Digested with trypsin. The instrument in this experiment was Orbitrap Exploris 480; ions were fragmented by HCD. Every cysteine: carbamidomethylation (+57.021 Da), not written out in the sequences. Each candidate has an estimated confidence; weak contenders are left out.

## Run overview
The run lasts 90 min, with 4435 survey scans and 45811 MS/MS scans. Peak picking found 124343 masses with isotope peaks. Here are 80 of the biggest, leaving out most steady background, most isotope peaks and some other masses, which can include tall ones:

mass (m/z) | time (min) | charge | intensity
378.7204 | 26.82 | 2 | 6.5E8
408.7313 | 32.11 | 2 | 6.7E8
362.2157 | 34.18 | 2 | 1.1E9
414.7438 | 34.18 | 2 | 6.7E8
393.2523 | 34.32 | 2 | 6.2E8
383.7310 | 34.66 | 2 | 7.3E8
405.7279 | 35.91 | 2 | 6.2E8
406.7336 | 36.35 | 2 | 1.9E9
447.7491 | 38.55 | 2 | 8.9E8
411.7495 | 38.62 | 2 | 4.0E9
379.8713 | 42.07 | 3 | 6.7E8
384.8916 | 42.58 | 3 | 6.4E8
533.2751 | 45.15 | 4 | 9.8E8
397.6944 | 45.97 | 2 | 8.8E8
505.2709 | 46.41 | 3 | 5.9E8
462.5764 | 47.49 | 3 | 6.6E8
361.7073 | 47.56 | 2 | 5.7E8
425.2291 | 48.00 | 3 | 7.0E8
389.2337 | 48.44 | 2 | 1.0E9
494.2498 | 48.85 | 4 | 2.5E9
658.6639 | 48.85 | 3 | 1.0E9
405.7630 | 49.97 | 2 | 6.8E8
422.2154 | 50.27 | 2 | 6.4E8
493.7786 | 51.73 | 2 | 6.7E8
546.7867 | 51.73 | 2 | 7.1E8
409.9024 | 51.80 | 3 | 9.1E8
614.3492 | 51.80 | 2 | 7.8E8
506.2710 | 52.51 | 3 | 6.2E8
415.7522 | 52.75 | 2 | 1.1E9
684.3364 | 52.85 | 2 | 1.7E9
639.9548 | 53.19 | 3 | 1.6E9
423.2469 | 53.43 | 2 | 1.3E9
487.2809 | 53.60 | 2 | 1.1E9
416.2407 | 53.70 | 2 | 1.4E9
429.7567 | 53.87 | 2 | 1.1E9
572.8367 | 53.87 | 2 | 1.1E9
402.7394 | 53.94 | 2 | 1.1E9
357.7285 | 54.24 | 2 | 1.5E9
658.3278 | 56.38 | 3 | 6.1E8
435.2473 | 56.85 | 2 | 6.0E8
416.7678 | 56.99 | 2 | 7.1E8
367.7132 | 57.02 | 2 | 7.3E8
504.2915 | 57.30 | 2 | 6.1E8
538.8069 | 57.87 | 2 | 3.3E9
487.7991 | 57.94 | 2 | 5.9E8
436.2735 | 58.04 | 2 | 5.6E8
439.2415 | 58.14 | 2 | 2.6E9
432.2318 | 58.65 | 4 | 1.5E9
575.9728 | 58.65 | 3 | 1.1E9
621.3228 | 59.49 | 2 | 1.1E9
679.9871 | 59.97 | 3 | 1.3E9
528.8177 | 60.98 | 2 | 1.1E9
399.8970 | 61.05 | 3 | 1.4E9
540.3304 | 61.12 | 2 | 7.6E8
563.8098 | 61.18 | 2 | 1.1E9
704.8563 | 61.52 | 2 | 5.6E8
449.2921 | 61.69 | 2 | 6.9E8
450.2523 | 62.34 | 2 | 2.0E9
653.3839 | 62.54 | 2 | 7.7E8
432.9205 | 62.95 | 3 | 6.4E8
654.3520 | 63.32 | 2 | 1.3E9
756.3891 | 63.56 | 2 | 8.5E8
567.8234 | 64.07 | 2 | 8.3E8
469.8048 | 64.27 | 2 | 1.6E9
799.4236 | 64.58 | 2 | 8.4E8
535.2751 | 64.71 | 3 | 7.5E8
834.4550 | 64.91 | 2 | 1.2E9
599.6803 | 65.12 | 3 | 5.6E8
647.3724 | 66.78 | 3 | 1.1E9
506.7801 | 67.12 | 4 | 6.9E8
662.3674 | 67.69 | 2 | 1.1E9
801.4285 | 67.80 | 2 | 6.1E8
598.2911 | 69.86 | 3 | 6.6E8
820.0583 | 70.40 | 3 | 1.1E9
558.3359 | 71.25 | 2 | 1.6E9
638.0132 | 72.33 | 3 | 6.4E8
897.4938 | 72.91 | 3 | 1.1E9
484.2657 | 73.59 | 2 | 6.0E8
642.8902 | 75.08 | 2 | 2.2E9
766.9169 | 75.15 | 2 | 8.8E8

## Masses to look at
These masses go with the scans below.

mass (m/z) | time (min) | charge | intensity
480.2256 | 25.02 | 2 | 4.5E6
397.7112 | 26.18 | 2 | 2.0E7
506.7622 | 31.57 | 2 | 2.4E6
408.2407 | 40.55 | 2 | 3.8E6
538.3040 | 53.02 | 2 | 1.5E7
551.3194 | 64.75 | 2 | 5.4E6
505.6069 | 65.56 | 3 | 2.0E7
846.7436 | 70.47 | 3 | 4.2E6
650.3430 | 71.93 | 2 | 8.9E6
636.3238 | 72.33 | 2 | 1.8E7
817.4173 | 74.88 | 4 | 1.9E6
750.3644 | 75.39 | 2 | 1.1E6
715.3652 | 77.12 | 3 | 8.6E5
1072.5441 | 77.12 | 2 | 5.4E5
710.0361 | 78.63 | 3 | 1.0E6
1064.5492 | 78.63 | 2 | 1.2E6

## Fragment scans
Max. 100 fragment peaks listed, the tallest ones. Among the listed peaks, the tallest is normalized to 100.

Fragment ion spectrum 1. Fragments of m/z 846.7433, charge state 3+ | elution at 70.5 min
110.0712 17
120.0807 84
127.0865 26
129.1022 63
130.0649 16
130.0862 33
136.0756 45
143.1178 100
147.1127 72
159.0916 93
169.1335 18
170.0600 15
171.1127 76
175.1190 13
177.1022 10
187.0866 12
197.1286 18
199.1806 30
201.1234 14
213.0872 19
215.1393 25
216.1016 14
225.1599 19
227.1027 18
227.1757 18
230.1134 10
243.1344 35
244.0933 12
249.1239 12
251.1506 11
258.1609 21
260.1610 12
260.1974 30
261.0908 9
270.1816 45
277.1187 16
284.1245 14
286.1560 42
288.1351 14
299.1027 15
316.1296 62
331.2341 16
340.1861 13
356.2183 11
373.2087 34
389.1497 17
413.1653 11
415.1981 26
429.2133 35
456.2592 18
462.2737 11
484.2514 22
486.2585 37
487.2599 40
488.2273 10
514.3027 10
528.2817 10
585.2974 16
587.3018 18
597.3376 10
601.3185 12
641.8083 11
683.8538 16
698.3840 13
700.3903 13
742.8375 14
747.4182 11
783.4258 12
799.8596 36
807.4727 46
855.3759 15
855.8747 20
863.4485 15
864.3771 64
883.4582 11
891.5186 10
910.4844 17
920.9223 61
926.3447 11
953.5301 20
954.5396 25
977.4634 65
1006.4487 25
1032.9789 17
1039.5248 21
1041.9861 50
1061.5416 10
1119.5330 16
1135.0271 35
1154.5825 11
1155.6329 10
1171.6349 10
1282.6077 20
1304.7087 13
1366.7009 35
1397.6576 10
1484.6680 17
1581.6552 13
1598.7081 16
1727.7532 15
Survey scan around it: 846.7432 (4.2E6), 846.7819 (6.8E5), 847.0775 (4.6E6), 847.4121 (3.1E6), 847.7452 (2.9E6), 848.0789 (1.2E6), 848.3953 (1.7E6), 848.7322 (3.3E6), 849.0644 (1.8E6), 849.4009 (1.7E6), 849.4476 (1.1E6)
ID: GIVWELIENSDQDEYREMAIK - 0.99
Assignments: a2 (143.1178); immonium W (159.0916); b2 (171.1127); y1 (147.1127); y16^2+ (977.4634); y14^2+ (864.3771); y1-18 (129.1022); internal WE (316.1296); y15^2+ (920.9223); y17^2+ (1041.9861); b3 (270.1816); immonium Y (136.0756); internal VW (286.1560); y13^2+ (799.8596); internal EL (243.1344); y18^2+ (1135.0271); internal WEL (429.2133); y1-17 (130.0862); internal LI-28 (199.1806); y2 (260.1974); internal VWE (415.1981); internal EL-28 (215.1393); internal VW-28 (258.1609); y8 (1039.5248); y14-17^2+ (855.8747); y10 (1282.6077); b4 (456.2592); internal LI (227.1757); y7 (910.4844); y12 (1484.6680); y17-18^2+ (1032.9789); b5 (585.2974); y3 (331.2341); y13 (1598.7081); y14-18^2+ (855.3759); y14 (1727.7532); y12^2+ (742.8375); internal WE-28 (288.1351); b6 (698.3840); internal EN (244.0933); y10^2+ (641.8083); y4 (462.2737); y6 (747.4182); internal ELI (356.2183); internal REMA (488.2273); internal IVWE (528.2817); internal EM (261.0908)

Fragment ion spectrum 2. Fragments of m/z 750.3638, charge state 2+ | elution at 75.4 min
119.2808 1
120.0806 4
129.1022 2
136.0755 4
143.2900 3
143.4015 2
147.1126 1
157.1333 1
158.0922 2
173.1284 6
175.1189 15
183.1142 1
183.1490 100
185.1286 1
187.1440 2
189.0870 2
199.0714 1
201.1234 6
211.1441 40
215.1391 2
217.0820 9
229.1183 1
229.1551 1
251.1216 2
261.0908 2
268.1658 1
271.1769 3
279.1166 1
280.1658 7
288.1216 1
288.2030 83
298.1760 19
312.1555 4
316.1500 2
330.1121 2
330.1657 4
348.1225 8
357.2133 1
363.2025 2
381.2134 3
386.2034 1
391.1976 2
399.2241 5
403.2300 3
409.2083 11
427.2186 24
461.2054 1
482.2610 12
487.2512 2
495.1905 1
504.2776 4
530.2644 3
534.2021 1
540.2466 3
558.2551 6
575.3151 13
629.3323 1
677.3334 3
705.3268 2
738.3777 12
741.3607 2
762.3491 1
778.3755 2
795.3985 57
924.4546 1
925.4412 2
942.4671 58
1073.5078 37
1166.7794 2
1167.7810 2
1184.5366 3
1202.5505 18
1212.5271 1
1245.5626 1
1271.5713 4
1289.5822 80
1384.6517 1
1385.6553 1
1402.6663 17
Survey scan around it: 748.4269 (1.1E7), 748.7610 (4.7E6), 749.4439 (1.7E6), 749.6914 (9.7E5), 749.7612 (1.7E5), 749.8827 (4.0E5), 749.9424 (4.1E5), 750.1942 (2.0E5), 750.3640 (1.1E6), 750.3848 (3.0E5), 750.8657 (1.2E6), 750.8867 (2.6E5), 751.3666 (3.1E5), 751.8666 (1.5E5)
ID: PLSEMFGYATDLR - 0.99
Assignments: a2 (183.1490); y2 (288.2030); y11 (1289.5822); y8 (942.4671); y7 (795.3985); b2 (211.1441); y9 (1073.5078); b4 (427.2186); b3 (298.1760); y10 (1202.5505); y12 (1402.6663); y1 (175.1189); y5 (575.3151); y6 (738.3777); b4-18 (409.2083); internal SE (217.0820); internal SEM (348.1225); b3-18 (280.1658); internal LS (201.1234); b5 (558.2551); internal LS-28 (173.1284); a4 (399.2241); immonium Y (136.0755); y4 (504.2776); y11-18 (1271.5713); immonium F (120.0806); internal LSE-18 (312.1555); internal LSE (330.1657); b5-18 (540.2466); a5 (530.2644); y2-17 (271.1769); y3 (403.2300); a6 (677.3334); y10-18 (1184.5366); y7-17 (778.3755); internal SE-28 (189.0870); y8-17 (925.4412); internal SEM-18 (330.1121); b6 (705.3268); y1-17 (158.0922); parent-18^2+ (741.3607); internal EM (261.0908); y4-17 (487.2512); internal MF-28 (251.1216); y3-17 (386.2034); internal LS-18 (183.1142); internal DL (229.1183); internal SEMF (495.1905); internal LSEM (461.2054); internal MF (279.1166); y12-18 13C (1385.6553); y12-18 (1384.6517); y8-18 (924.4546); internal SE-18 (199.0714); b11 (1212.5271); b7 (762.3491); internal ATD (288.1216)

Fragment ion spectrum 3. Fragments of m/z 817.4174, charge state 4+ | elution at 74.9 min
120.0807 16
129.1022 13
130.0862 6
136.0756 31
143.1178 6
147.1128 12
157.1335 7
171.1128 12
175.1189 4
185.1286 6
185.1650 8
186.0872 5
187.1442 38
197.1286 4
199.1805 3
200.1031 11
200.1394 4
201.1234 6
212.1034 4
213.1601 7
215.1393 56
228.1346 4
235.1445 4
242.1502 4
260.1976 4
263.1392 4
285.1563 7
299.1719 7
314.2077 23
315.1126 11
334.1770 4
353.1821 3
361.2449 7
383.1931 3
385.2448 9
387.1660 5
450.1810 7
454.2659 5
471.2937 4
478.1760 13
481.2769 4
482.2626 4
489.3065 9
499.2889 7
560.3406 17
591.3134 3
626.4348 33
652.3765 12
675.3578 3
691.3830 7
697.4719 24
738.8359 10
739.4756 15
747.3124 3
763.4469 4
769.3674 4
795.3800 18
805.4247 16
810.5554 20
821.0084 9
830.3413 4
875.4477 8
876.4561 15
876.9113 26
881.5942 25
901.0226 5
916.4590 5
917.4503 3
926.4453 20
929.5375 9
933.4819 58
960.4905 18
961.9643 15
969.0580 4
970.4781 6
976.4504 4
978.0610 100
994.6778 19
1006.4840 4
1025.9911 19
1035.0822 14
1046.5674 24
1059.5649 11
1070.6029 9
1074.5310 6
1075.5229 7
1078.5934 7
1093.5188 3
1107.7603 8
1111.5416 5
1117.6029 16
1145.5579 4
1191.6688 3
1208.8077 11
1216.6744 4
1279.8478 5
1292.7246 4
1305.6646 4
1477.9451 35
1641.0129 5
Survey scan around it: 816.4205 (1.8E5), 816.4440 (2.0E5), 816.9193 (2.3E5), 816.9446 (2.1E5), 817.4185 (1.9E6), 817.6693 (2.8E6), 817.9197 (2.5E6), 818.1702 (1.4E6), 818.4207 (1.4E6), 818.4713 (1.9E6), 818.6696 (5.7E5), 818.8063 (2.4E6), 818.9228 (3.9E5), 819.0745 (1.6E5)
ID: KKDLGMMAMSYGYIYVAQVALGANMAQTIK - 0.99
Assignments: y9 (933.4819); immonium Y (136.0756); b15^2+ (876.9113); y10 (1046.5674); b16^2+ (926.4453); b18^2+ (1025.9911); b14^2+ (795.3800); y5 (560.3406); y11 (1117.6029); y7 (805.4247); y8 (876.4561); b17^2+ (961.9643); b2^2+ (129.1022); y1 (147.1128); b13^2+ (738.8359); y4 (489.3065); b8 (875.4477); y6 (691.3830); b19^2+ (1075.5229); y3 (361.2449); internal VAQ (299.1719); y1-17 (130.0862); y9-17 (916.4590); y2 (260.1976); y4-18 (471.2937); b9 (1006.4840); internal ALG (242.1502); y12 (1216.6744); internal GYI (334.1770); b10 (1093.5188)

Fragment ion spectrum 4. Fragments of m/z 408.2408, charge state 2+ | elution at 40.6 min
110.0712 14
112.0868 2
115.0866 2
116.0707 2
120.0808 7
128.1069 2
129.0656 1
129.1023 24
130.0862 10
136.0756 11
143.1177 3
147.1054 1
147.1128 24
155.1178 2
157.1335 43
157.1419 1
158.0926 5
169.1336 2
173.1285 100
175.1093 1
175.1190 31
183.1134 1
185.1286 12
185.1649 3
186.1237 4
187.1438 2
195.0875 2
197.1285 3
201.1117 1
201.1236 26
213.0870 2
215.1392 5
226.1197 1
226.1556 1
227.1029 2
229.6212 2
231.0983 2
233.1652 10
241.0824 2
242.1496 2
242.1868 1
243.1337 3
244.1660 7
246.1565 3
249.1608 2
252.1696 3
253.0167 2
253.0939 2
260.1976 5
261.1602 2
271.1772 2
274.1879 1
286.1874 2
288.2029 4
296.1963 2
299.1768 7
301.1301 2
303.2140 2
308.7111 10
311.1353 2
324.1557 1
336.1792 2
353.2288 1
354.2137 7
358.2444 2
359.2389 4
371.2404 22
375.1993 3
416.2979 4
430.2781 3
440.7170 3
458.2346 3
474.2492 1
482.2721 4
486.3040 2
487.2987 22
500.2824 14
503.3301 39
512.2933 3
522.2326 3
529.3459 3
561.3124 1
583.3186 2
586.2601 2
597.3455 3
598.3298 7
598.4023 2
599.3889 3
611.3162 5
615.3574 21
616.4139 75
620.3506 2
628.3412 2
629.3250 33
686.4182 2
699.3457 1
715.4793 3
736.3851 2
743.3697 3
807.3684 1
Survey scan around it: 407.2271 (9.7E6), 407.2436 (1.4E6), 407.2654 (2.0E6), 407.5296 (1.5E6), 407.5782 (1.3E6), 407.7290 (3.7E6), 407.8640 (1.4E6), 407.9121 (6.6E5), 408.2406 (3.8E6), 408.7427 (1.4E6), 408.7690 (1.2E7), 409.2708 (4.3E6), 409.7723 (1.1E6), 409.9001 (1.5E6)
ID: SLQGAAIR - 0.99
Assignments: a2 (173.1285); y1 (175.1190); b2 (201.1236); y5 (487.2987); y6 (615.3574); y6-17 (598.3298); y1-17 (158.0926); y3 (359.2389); y2 (288.2029); y4 (430.2781); y2-17 (271.1772); immonium R-17 (112.0868); b2-18 (183.1134)

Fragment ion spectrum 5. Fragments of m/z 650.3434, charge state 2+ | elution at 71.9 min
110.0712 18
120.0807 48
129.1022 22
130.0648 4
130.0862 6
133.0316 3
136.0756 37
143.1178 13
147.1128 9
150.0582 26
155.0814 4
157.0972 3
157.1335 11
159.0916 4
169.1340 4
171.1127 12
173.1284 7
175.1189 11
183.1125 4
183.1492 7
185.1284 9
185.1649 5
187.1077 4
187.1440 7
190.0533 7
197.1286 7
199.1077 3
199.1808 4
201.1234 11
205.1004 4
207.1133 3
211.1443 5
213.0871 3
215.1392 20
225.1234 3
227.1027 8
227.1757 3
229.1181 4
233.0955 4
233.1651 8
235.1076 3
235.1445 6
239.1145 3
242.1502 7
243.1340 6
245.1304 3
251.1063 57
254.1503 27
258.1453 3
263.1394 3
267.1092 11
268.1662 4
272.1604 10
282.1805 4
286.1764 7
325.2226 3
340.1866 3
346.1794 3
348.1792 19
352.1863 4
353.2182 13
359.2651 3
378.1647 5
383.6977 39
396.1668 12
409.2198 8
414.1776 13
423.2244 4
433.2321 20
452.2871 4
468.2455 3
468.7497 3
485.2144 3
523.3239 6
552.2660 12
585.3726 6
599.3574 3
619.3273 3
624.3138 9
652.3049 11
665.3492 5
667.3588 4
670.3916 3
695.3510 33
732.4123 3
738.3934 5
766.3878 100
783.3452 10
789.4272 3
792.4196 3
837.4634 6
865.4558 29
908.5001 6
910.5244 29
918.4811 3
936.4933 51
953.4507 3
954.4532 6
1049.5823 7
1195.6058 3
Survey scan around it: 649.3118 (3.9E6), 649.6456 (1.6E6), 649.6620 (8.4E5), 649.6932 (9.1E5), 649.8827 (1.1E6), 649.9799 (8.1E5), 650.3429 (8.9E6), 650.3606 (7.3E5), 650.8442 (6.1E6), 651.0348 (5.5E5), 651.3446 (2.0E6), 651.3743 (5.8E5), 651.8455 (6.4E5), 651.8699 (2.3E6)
ID: HEFPLAAVAITM - 0.99
Assignments: b7 (766.3878); y2 (251.1063); b9 (936.4933); immonium F (120.0807); b7^2+ (383.6977); b6 (695.3510); b8 (865.4558); y1 (150.0582); internal IT (215.1392); b8^2+ (433.2321); b6^2+ (348.1792); immonium H (110.0712); internal AV-28 (143.1178); internal PLAA (353.2182); b3 (414.1776); b3-18 (396.1668); internal AV (171.1127); internal LA-28 (157.1335); b2 (267.1092); internal LA (185.1284); b5 (624.3138); internal AAV (242.1502); internal IT-28 (187.1440); b10 (1049.5823); internal PL-28 (183.1492); internal IT-18 (197.1286); internal AIT (286.1764); internal PLAAVA (523.3239); a9 (908.5001); a8 (837.4634); internal PL (211.1443); a7 (738.3934); internal PLA (282.1805); internal AIT-18 (268.1662); internal PLAAV (452.2871); y2-18 (233.0955); a6 (667.3588); b9^2+ (468.7497); b9-18 (918.4811); internal FP (245.1304); a2 (239.1145); y3-18 (346.1794)

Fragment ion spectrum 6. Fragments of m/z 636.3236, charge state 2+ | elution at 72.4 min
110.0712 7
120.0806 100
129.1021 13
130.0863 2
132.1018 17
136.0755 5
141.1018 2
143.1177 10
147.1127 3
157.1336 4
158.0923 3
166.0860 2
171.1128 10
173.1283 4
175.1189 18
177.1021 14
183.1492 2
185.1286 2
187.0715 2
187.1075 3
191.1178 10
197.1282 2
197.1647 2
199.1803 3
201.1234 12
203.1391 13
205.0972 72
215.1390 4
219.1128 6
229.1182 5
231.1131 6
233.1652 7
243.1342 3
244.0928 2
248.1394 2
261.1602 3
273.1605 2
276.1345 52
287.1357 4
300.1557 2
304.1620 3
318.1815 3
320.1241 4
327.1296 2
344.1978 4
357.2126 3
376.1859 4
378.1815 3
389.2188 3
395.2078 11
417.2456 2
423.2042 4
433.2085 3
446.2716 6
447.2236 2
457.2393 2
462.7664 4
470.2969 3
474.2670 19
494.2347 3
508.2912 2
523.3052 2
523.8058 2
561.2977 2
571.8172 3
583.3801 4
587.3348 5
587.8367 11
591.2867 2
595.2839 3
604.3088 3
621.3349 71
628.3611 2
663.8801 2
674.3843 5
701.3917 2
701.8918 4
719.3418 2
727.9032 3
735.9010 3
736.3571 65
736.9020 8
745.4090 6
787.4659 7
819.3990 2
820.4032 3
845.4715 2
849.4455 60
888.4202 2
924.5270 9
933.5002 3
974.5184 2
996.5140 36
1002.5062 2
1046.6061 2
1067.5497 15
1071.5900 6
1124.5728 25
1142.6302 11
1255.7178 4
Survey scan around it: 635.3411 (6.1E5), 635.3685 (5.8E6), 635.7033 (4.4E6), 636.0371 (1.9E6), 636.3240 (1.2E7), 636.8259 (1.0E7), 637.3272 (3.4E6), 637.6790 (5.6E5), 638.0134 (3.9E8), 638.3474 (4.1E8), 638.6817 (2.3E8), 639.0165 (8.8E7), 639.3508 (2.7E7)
ID: FGAFLDFGLER - 0.99
Assignments: immonium F (120.0806); b2 (205.0972); y5 (621.3349); y6 (736.3571); y7 (849.4455); b3 (276.1345); y8 (996.5140); y10 (1124.5728); y4 (474.2670); y1 (175.1189); y9 (1067.5497); a2 (177.1021); internal LD-28 (201.1234); a4 (395.2078); internal AF-28 (191.1178); internal GL-28 (143.1177); internal GL (171.1128); internal FL-28 (233.1652); internal AF (219.1128); internal LD (229.1182); y2-17 (287.1357); internal LE-28 (215.1390); internal DFG (320.1241); internal FLD (376.1859); b4 (423.2042); y5-17 (604.3088); y2 (304.1620); internal FL (261.1602); internal FGL (318.1815); y1-17 (158.0923); internal GAFL (389.2188); internal LDFG (433.2085); internal LE (243.1342); y6-17 (719.3418); y4-17 (457.2393); internal GLE (300.1557); internal AFLD (447.2236); y3 (417.2456); a3 (248.1394)

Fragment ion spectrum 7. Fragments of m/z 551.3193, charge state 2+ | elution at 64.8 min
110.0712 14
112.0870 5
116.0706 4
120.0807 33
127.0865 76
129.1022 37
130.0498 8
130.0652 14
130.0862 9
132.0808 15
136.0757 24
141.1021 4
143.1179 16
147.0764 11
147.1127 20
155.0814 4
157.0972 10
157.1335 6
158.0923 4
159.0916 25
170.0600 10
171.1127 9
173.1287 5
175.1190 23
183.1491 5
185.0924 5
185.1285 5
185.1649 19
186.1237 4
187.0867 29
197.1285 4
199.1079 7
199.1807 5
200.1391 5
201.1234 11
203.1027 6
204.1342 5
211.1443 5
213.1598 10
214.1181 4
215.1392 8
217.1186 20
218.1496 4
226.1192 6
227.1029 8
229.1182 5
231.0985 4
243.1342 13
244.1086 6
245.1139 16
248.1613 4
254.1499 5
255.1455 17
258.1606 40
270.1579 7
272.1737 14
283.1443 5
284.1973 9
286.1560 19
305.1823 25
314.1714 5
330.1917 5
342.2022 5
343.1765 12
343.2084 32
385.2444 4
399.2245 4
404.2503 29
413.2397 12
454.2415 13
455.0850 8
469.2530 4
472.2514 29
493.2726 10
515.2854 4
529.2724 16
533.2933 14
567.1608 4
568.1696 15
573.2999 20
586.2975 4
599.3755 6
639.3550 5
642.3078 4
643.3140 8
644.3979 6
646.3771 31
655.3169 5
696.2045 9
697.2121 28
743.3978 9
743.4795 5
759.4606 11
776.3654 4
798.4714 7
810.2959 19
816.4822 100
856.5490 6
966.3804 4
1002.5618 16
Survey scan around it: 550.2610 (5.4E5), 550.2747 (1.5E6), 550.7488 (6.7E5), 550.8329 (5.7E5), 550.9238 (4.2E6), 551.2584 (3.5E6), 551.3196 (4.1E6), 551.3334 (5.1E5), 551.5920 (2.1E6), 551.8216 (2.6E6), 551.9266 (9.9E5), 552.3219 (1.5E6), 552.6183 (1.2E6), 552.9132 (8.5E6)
ID: VWGILEVGTK - 0.99
Assignments: y8 (816.4822); a2 (258.1606); y1-18 (129.1022); y6 (646.3771); y4 (404.2503); immonium W (159.0916); y3 (305.1823); y1 (147.1127); b2 (286.1560); y9 (1002.5618); y5 (533.2933); internal GILE (413.2397); b3 (343.1765); y7 (759.4606); y9-17^2+ (493.2726); y1-17 (130.0862); internal GIL (284.1973); y8-18 (798.4714); internal LEV (342.2022); y2 (248.1613); y5-18 (515.2854); internal LEVG (399.2245)

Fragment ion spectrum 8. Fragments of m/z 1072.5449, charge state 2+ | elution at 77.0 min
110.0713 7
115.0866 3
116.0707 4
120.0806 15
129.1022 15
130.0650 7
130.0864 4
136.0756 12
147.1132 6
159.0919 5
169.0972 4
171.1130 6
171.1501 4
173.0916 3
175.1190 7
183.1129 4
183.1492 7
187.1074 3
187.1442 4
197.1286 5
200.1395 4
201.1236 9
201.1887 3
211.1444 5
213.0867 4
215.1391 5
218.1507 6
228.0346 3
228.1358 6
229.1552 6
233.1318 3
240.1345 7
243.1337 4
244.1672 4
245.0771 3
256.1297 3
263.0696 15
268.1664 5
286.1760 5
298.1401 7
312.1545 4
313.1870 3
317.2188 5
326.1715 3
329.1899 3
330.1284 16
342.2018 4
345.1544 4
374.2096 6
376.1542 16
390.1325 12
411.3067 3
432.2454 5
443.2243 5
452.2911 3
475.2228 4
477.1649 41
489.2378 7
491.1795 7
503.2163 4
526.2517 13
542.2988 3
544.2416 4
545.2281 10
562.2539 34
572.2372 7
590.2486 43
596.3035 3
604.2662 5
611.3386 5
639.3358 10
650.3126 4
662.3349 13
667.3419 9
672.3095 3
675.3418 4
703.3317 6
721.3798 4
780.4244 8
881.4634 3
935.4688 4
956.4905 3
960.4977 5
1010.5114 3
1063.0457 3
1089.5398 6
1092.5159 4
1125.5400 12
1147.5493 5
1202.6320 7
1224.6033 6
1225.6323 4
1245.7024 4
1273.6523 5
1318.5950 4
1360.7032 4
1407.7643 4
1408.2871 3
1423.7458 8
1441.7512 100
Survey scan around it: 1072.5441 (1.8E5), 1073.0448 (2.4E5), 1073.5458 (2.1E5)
ID: DVDM(+15.99)LIPAALENAITEDVAK - 0.99
Assignments: y14 (1441.7512); b5 (590.2486); b4 (477.1649); a5 (562.2539); b3 (330.1284); internal DM(+15.99)L (376.1542); y1-18 (129.1022); b5-64 (526.2517); y6 (662.3349); b6-64 (639.3358); y2-17 (201.1236); y14-18 (1423.7458); b5-18 (572.2372); internal DM(+15.99)LI (489.2378); internal PAA (240.1345); y11 (1202.6320); y1 (147.1132); y2 (218.1507); b6 (703.3317); y10 (1089.5398); internal M(+15.99)LI (374.2096); y4 (432.2454); y9 (960.4977); y3 (317.2188); internal AIT (286.1760); internal AIT-18 (268.1664); y12 (1273.6523); y1-17 (130.0864); a6 (675.3418); y14^2+ (721.3798); internal VDM(+15.99)L (475.2228); y2-18 (200.1395); y18-18^2+ (956.4905); a2 (187.1074); internal PAALEN (596.3035)

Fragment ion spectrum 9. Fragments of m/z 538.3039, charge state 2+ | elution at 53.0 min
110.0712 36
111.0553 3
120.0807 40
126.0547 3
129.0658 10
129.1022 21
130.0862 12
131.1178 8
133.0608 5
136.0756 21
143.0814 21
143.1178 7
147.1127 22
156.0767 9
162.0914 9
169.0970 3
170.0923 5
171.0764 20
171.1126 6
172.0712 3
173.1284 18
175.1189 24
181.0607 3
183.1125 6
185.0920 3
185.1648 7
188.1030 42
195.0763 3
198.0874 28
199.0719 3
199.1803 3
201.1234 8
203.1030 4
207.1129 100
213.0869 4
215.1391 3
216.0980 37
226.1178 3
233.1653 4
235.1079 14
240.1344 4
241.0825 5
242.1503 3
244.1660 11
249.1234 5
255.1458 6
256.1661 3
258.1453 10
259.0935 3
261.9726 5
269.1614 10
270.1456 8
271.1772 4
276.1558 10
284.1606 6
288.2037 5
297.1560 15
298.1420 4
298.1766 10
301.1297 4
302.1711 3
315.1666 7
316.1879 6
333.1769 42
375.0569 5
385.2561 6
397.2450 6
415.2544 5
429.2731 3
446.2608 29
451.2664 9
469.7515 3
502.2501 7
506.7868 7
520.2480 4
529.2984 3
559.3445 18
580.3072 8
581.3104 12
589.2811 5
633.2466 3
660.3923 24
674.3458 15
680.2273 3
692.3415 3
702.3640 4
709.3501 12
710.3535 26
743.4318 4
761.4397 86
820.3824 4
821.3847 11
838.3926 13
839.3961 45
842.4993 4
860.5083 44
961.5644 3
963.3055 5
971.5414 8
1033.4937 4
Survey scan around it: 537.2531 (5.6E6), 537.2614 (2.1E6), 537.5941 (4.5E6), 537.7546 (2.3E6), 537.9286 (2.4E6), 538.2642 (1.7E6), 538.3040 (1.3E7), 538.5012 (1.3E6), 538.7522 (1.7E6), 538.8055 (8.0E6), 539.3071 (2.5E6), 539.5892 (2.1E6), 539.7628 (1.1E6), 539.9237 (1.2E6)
ID: NTVTTLIGEK - 0.99
Assignments: y7 (761.4397); y8 (860.5083); a2 (188.1030); y3 (333.1769); b2 (216.0980); y4 (446.2608); b2-18 (198.0874); y6 (660.3923); y1 (147.1127); y1-18 (129.1022); y5 (559.3445); b3-18 (297.1560); y1-17 (130.0862); internal TTL-18 (298.1766); y2 (276.1558); y2-18 (258.1453); b3 (315.1666); internal TTL (316.1879); internal TVT-18 (284.1606); internal VTTL (415.2544); b7 (743.4318); b3-17 (298.1420); y8-18 (842.4993); internal TTLI (429.2731); b2-17 (199.0719); internal TVT (302.1711); parent-18^2+ (529.2984); y9 (961.5644)
Probable co-eluting peptide: SFEEEYLR (2+), giving y1 (175.1189); b2 (235.1079); y2 (288.2037); y3 (451.2664); y4 (580.3072); y5 (709.3501); y6 (838.3926)

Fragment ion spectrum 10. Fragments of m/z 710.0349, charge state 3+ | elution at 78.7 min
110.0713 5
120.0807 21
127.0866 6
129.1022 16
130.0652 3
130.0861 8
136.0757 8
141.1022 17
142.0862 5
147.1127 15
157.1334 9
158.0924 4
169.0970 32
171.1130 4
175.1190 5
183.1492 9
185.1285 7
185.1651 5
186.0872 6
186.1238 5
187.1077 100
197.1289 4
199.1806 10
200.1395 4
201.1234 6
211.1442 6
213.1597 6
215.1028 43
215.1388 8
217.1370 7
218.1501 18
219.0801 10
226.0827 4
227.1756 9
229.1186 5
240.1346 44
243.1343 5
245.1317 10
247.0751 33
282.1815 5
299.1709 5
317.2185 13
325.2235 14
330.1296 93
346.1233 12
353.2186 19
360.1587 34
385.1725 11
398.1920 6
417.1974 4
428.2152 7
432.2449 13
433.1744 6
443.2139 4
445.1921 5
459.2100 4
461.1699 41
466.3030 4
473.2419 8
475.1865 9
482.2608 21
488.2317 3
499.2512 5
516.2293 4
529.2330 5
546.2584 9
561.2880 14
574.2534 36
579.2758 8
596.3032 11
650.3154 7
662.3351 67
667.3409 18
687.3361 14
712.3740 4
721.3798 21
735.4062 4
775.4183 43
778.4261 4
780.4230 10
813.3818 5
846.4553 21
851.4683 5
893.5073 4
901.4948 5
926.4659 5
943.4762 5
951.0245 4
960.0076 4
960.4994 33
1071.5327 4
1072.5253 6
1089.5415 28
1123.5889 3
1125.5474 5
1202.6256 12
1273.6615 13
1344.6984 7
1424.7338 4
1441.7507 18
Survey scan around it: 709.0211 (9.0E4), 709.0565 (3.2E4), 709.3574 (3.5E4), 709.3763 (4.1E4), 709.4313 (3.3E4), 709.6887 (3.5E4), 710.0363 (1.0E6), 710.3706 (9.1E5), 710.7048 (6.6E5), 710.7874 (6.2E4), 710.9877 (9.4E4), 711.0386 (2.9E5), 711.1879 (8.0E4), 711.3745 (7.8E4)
Compared with scan 8, the neutral mass is about 15.99 Da lighter. The peaks in common include that scan's y4, y6, y9, y10, y11, y12, y14 and y14^2+. Moved by the same mass: scan 8's b4 to 461.1699, b5 to 574.2534, b6 to 687.3361.
ID: DVDMLIPAALENAITEDVAK - 0.99
Assignments: a2 (187.1077); b3 (330.1296); y6 (662.3351); internal PAA (240.1346); y7 (775.4183); b2 (215.1028); b4 (461.1699); b5 (574.2534); internal DML (360.1587); internal DM (247.0751); y9 (960.4994); internal PA (169.0970); y10 (1089.5415); internal PAALE (482.2608); y8 (846.4553); y14^2+ (721.3798); internal IPAA (353.2186); y14 (1441.7507); y2 (218.1501); internal PA-28 (141.1022); y1-18 (129.1022); y1 (147.1127); y5 (561.2880); b6 (687.3361); y12 (1273.6615); y3 (317.2185); y4 (432.2449); internal TED (346.1233); y11 (1202.6256); internal PAALEN (596.3032); internal DM-28 (219.0801); internal LI-28 (199.1806); internal ML (245.1317); internal IP-28 (183.1492); a5 (546.2584); internal AL-28 (157.1334); internal LI (227.1756); y1-17 (130.0861); internal DMLI (473.2419); internal IT (215.1388); internal AL (185.1285); internal ML-28 (217.1370); internal ALEN (428.2152); y13 (1344.6984); internal IP (211.1442); a4 (433.1744); y2-17 (201.1234); internal NA (186.0872); internal NAI (299.1709); internal LE (243.1343); internal IPA (282.1815); y9-17 (943.4762); internal TEDV (445.1921); b9 (926.4659); internal IT-18 (197.1289); internal ITED (459.2100); y10-18 (1071.5327); y14-18^2+ (712.3740); y2-18 (200.1395); y14-17 (1424.7338); internal NA-28 (158.0924); internal VA (171.1130)

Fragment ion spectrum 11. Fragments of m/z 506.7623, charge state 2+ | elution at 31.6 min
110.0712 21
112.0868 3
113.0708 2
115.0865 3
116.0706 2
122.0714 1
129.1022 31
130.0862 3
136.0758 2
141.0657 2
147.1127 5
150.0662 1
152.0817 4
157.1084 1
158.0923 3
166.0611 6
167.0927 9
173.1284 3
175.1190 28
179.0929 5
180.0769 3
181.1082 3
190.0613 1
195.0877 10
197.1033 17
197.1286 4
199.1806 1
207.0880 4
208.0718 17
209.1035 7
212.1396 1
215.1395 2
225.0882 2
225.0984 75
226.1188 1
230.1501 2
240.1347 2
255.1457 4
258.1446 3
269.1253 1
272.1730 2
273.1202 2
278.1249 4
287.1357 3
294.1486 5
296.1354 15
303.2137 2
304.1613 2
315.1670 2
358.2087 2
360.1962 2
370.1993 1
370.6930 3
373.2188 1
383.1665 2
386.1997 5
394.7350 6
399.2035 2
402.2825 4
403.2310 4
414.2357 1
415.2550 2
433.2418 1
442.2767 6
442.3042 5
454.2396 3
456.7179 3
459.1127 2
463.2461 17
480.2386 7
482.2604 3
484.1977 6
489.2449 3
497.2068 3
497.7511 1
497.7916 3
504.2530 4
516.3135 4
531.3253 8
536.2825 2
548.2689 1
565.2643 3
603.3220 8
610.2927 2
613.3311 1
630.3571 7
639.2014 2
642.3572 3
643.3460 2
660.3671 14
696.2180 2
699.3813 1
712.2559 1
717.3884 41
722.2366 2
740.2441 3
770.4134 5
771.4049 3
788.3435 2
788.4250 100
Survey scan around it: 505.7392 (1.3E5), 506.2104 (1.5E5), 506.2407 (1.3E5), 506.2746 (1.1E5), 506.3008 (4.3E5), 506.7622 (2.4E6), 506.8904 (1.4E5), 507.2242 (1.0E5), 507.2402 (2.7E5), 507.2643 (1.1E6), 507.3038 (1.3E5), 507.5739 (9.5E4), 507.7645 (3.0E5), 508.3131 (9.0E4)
ID: SHASNIVER - 0.99
Assignments: y7 (788.4250); b2 (225.0984); y6 (717.3884); y1 (175.1190); immonium H (110.0712); y8^2+ (463.2461); a2 (197.1033); b3 (296.1354); y5 (630.3571); internal HA (209.1035); y7-18 (770.4134); y3-17 (386.1997); b2-18 (207.0880); b3-18 (278.1249); y4 (516.3135); y3 (403.2310); y8-18^2+ (454.2396); y7-17 (771.4049); y1-17 (158.0923); internal HA-28 (181.1082); immonium R-17 (112.0868); b5 (497.2068); y2-17 (287.1357); internal ASN (273.1202); internal SNI (315.1670); y2 (304.1613); b6 (610.2927); b4 (383.1665); parent-18^2+ (497.7511); y5-17 (613.3311); internal SNIV (414.2357); y1-18 (157.1084); y6-18 (699.3813)

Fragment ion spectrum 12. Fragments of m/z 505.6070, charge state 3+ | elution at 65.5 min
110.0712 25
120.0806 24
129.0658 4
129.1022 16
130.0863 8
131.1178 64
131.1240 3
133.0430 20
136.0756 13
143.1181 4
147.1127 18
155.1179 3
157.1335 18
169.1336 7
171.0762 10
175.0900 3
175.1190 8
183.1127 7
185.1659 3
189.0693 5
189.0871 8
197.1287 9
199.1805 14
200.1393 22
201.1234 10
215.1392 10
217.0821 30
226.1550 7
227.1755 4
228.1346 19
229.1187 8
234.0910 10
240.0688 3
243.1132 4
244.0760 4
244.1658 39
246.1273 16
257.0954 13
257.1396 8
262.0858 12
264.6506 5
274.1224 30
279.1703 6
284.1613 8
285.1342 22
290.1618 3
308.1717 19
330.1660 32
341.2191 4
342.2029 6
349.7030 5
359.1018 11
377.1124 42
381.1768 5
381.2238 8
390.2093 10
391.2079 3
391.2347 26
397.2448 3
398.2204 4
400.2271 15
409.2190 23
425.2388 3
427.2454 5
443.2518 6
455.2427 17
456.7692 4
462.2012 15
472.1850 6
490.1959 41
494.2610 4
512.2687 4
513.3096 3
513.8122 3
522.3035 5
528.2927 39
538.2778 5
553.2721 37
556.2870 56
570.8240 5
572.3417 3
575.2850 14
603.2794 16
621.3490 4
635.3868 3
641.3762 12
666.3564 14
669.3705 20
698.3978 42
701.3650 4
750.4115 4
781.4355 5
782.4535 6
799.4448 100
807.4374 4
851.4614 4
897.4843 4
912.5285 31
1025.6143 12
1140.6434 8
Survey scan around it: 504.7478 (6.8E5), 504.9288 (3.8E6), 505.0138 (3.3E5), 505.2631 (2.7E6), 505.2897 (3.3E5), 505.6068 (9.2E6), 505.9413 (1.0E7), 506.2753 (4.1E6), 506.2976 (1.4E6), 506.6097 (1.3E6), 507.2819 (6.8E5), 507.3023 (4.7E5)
ID: LCTDLITGLHFPK - 0.99
Assignments: y7 (799.4448); internal CTD (377.1124); y6 (698.3978); b4 (490.1959); y2 (244.1658); y4 (528.2927); internal TDL (330.1660); y8 (912.5285); b2 (274.1224); y3 (391.2347); immonium H (110.0712); immonium F (120.0806); internal TGLH (409.2190); immonium C(cam) (133.0430); internal GLH (308.1717); y1 (147.1127); internal GLHF (455.2427); y1-18 (129.1022); a2 (246.1273); b5 (603.2794); y7^2+ (400.2271); a4 (462.2012); a5 (575.2850); y9 (1025.6143); y5 (641.3762); internal CTD-18 (359.1018); y1-17 (130.0863); y10 (1140.6434); y2-18 (226.1550); b4-18 (472.1850); internal TDLI (443.2518); internal DLI (342.2029); y7-18 (781.4355); y10^2+ (570.8240); y4^2+ (264.6506); y6^2+ (349.7030); y11^2+ (621.3490); y12^2+ (701.3650); internal LHF (398.2204); y8^2+ (456.7692); y9^2+ 13C (513.8122); y9^2+ (513.3096)

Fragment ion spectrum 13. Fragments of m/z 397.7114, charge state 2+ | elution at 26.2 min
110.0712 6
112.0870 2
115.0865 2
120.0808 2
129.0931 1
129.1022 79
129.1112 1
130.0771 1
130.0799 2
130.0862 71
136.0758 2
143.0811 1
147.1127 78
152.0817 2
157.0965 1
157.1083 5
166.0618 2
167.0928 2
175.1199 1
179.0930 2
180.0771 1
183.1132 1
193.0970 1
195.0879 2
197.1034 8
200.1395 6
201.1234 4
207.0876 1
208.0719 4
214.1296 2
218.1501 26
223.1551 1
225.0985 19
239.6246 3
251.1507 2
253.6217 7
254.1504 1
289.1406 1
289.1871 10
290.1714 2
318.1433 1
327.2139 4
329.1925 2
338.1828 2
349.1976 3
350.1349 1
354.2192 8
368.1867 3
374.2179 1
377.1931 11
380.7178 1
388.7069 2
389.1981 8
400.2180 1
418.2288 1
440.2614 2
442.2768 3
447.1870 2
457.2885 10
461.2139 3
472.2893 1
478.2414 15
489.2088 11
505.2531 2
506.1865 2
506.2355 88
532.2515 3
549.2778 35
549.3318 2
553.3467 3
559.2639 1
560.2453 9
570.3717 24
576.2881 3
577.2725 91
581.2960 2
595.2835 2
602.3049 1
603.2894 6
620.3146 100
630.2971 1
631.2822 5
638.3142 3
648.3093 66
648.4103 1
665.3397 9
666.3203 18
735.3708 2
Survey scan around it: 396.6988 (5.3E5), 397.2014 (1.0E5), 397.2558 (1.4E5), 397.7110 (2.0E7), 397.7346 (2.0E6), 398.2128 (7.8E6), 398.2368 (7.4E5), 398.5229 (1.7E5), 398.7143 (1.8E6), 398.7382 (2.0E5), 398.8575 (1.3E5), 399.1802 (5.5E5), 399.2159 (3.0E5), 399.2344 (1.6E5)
ID: RGYEAAK - 0.99
Assignments: a6 (620.3146); b5 (577.2725); b4 (506.2355); y1-18 (129.1022); y1 (147.1127); y1-17 (130.0862); b6 (648.3093); a5 (549.2778); y2 (218.1501); a4 (478.2414); b3 (377.1931); b4-17 (489.2088); y3 (289.1871); b5-17 (560.2453); b2-17 (197.1034); parent-17^2+ (389.1981); b4^2+ (253.6217); y2-18 (200.1395); b6-17 (631.2822); y2-17 (201.1234); y6 (638.3142); a3 (349.1976); immonium R-17 (112.0870); internal AA-28 (115.0865); immonium Y (136.0758); b2 (214.1296); parent-18^2+ (388.7069); y5 (581.2960); b5^2+ (289.1406); b6-18 (630.2971); a1 (129.1112); y4 (418.2288); internal AA (143.0811); internal GYE (350.1349); y4-18 (400.2180); b5-18 (559.2639)

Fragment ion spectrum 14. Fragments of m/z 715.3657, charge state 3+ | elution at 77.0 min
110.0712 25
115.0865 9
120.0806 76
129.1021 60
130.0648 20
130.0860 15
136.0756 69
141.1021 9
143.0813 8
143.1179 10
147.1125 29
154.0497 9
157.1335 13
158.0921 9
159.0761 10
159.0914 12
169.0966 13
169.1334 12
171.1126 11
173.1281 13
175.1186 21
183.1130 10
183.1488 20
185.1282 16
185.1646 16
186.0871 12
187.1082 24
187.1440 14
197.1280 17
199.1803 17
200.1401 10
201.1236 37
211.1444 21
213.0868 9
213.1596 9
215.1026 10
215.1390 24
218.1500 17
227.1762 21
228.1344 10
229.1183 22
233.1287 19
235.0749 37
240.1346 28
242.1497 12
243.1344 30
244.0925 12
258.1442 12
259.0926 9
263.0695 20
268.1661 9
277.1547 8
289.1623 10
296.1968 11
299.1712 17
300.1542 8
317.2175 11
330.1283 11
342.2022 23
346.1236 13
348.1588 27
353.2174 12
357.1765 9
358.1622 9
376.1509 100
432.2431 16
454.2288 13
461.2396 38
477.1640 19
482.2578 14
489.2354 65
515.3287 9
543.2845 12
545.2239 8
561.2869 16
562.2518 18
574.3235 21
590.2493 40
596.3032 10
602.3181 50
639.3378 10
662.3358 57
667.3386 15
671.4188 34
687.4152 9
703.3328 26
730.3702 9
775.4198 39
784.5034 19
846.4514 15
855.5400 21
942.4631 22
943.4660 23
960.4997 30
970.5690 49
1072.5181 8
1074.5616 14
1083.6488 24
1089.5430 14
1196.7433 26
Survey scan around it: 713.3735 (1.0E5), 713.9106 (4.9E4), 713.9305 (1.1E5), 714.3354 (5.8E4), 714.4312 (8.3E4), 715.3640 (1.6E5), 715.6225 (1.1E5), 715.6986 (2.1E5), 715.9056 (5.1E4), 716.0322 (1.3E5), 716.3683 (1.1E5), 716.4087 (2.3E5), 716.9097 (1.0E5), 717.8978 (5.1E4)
Same neutral mass as scan 8, at another charge and at about the same time. The peaks in common include that scan's b6, y1, y2, y3, y4, y6, y9 and y10.
ID: DVDM(+15.99)LIPAALENAITEDVAK - 0.99
Assignments: internal DM(+15.99)L (376.1509); internal DM(+15.99)LI (489.2354); y1-18 (129.1021); y6 (662.3358); b5 (590.2493); y7 (775.4198); y2-17 (201.1236); y9 (960.4997); y1 (147.1125); internal PAA (240.1346); b6 (703.3328); a2 (187.1082); y9-17 (943.4660); b9 (942.4631); b4 (477.1640); a5 (562.2518); internal NAI (299.1712); y2 (218.1500); y4 (432.2431); y5 (561.2869); y8 (846.4514); y1-17 (130.0860); y10 (1089.5430); internal PAALE (482.2578); internal TED (346.1236); internal IPAA (353.2174); b3 (330.1283); y3 (317.2175); internal PAALEN (596.3032); b6-64 (639.3378); y2-18 (200.1401); b2 (215.1026); internal LEN (357.1765); y10-17 (1072.5181)

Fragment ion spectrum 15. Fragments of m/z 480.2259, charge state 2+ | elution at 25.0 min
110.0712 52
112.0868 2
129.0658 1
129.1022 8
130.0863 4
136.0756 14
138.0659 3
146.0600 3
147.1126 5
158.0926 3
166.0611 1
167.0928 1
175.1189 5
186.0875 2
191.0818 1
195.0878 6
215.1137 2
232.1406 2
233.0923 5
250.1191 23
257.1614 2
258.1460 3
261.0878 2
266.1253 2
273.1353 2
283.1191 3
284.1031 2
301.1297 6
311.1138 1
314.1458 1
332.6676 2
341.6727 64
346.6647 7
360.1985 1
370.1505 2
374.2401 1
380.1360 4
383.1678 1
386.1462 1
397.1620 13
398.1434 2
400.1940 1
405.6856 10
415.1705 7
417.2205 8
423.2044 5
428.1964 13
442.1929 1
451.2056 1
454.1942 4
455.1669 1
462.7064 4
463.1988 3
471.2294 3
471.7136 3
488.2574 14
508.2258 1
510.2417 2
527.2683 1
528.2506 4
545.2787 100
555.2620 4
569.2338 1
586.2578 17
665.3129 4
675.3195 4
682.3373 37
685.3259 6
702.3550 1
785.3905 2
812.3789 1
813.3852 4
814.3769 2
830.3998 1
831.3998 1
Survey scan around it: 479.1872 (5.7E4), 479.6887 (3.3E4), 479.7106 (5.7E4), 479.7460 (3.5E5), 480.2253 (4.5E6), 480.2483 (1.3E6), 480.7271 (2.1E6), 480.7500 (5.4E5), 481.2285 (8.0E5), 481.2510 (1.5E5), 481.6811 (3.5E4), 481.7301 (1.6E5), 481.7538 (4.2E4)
ID: NYHGAGQGR - 0.99
Assignments: y6 (545.2787); y7^2+ (341.6727); immonium H (110.0712); y7 (682.3373); a2 (250.1191); y5 (488.2574); immonium Y (136.0756); b3-18 (397.1620); y4 (417.2205); b3 (415.1705); internal HG (195.0878); internal YH (301.1297); y8^2+ (423.2044); y1 (175.1189); y6-17 (528.2506); y7-17 (665.3129); parent-17^2+ (471.7136); y1-17 (158.0926); y2 (232.1406); immonium R-17 (112.0868); internal YH-28 (273.1353); internal HGA (266.1253); y2-17 (215.1137); b3-17 (398.1434); b2-17 (261.0878); internal GQ (186.0875); internal HG-28 (167.0928); internal GA (129.0658); b4-17 (455.1669); internal GAGQ (314.1458); y4-17 (400.1940); y3 (360.1985)
Probable co-eluting peptide: RAQDDVQK (2+), giving y1 (147.1126); y3 (374.2401); b4 (471.2294); b5 (586.2578); b6 (685.3259); b7 (813.3852)

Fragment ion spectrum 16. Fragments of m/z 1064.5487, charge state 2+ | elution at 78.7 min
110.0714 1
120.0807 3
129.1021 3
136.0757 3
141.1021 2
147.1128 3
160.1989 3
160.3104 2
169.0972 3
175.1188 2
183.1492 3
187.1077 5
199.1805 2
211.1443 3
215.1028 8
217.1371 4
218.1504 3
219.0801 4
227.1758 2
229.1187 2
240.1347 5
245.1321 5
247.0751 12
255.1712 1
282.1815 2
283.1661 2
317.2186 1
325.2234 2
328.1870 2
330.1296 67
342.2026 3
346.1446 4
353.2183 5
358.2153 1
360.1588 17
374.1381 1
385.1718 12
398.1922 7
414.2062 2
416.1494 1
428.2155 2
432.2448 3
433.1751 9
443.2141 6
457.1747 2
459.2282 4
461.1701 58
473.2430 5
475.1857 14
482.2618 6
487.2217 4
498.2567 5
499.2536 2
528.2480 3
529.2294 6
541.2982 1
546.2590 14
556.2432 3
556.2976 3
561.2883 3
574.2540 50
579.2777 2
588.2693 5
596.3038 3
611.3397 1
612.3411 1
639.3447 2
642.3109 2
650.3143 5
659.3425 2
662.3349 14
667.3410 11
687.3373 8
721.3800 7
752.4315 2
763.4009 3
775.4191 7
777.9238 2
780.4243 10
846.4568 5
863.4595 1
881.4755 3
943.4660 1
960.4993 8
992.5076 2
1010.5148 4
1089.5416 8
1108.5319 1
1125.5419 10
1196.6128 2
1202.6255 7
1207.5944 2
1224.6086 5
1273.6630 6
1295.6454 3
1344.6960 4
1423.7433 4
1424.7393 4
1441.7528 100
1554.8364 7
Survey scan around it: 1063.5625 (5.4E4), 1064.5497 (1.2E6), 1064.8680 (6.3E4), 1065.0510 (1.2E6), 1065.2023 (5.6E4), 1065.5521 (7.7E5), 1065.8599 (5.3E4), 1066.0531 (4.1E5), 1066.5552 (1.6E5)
The same neutral mass as scan 10, at another charge and at about the same time. Shared peaks include that scan's y8, y9, y10, y11, y12, y13, y14 and y14^2+.
ID: DVDMLIPAALENAITEDVAK - 0.99
Assignments: y14 (1441.7528); b3 (330.1296); b4 (461.1701); b5 (574.2540); internal DML (360.1588); a5 (546.2590); y6 (662.3349); internal DM (247.0751); a4 (433.1751); b2 (215.1028); y9 (960.4993); b6 (687.3373); y10 (1089.5416); y15 (1554.8364); y11 (1202.6255); y7 (775.4191); y14^2+ (721.3800); y12 (1273.6630); internal PAALE (482.2618); a2 (187.1077); internal PAA (240.1347); internal DMLI (473.2430); y8 (846.4568); internal ML (245.1321); internal IPAA (353.2183); y14-18 13C (1424.7393); y14-18 (1423.7433); y13 (1344.6960); internal ML-28 (217.1371); internal VDML (459.2282); internal DM-28 (219.0801); internal VDM (346.1446); internal PAALEN (596.3038); internal IP-28 (183.1492); y4 (432.2448); internal PA (169.0972); y1 (147.1128); y1-18 (129.1021); y2 (218.1504); internal IP (211.1443); y5 (561.2883); b5-18 (556.2432); internal IPA (282.1815); internal LI (227.1758); internal LI-28 (199.1805); internal ALEN (428.2155); y15^2+ (777.9238); internal PA-28 (141.1021); a6 (659.3425); y3 (317.2186); internal MLI (358.2153); y9-17 (943.4660)

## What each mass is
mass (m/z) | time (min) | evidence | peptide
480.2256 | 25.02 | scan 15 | NYHGAGQGR
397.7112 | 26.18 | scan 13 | RGYEAAK
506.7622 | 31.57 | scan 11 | SHASNIVER
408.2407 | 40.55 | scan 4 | SLQGAAIR
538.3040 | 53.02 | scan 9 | NTVTTLIGEK
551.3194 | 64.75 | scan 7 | VWGILEVGTK
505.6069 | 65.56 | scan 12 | LCTDLITGLHFPK
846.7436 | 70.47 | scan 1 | GIVWELIENSDQDEYREMAIK
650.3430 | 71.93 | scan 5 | HEFPLAAVAITM
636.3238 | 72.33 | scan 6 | FGAFLDFGLER
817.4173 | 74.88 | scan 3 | KKDLGMMAMSYGYIYVAQVALGANMAQTIK
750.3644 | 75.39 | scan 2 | PLSEMFGYATDLR
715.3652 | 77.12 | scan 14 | DVDM(+15.99)LIPAALENAITEDVAK
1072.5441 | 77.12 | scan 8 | DVDM(+15.99)LIPAALENAITEDVAK
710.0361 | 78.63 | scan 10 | DVDMLIPAALENAITEDVAK
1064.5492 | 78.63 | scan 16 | DVDMLIPAALENAITEDVAK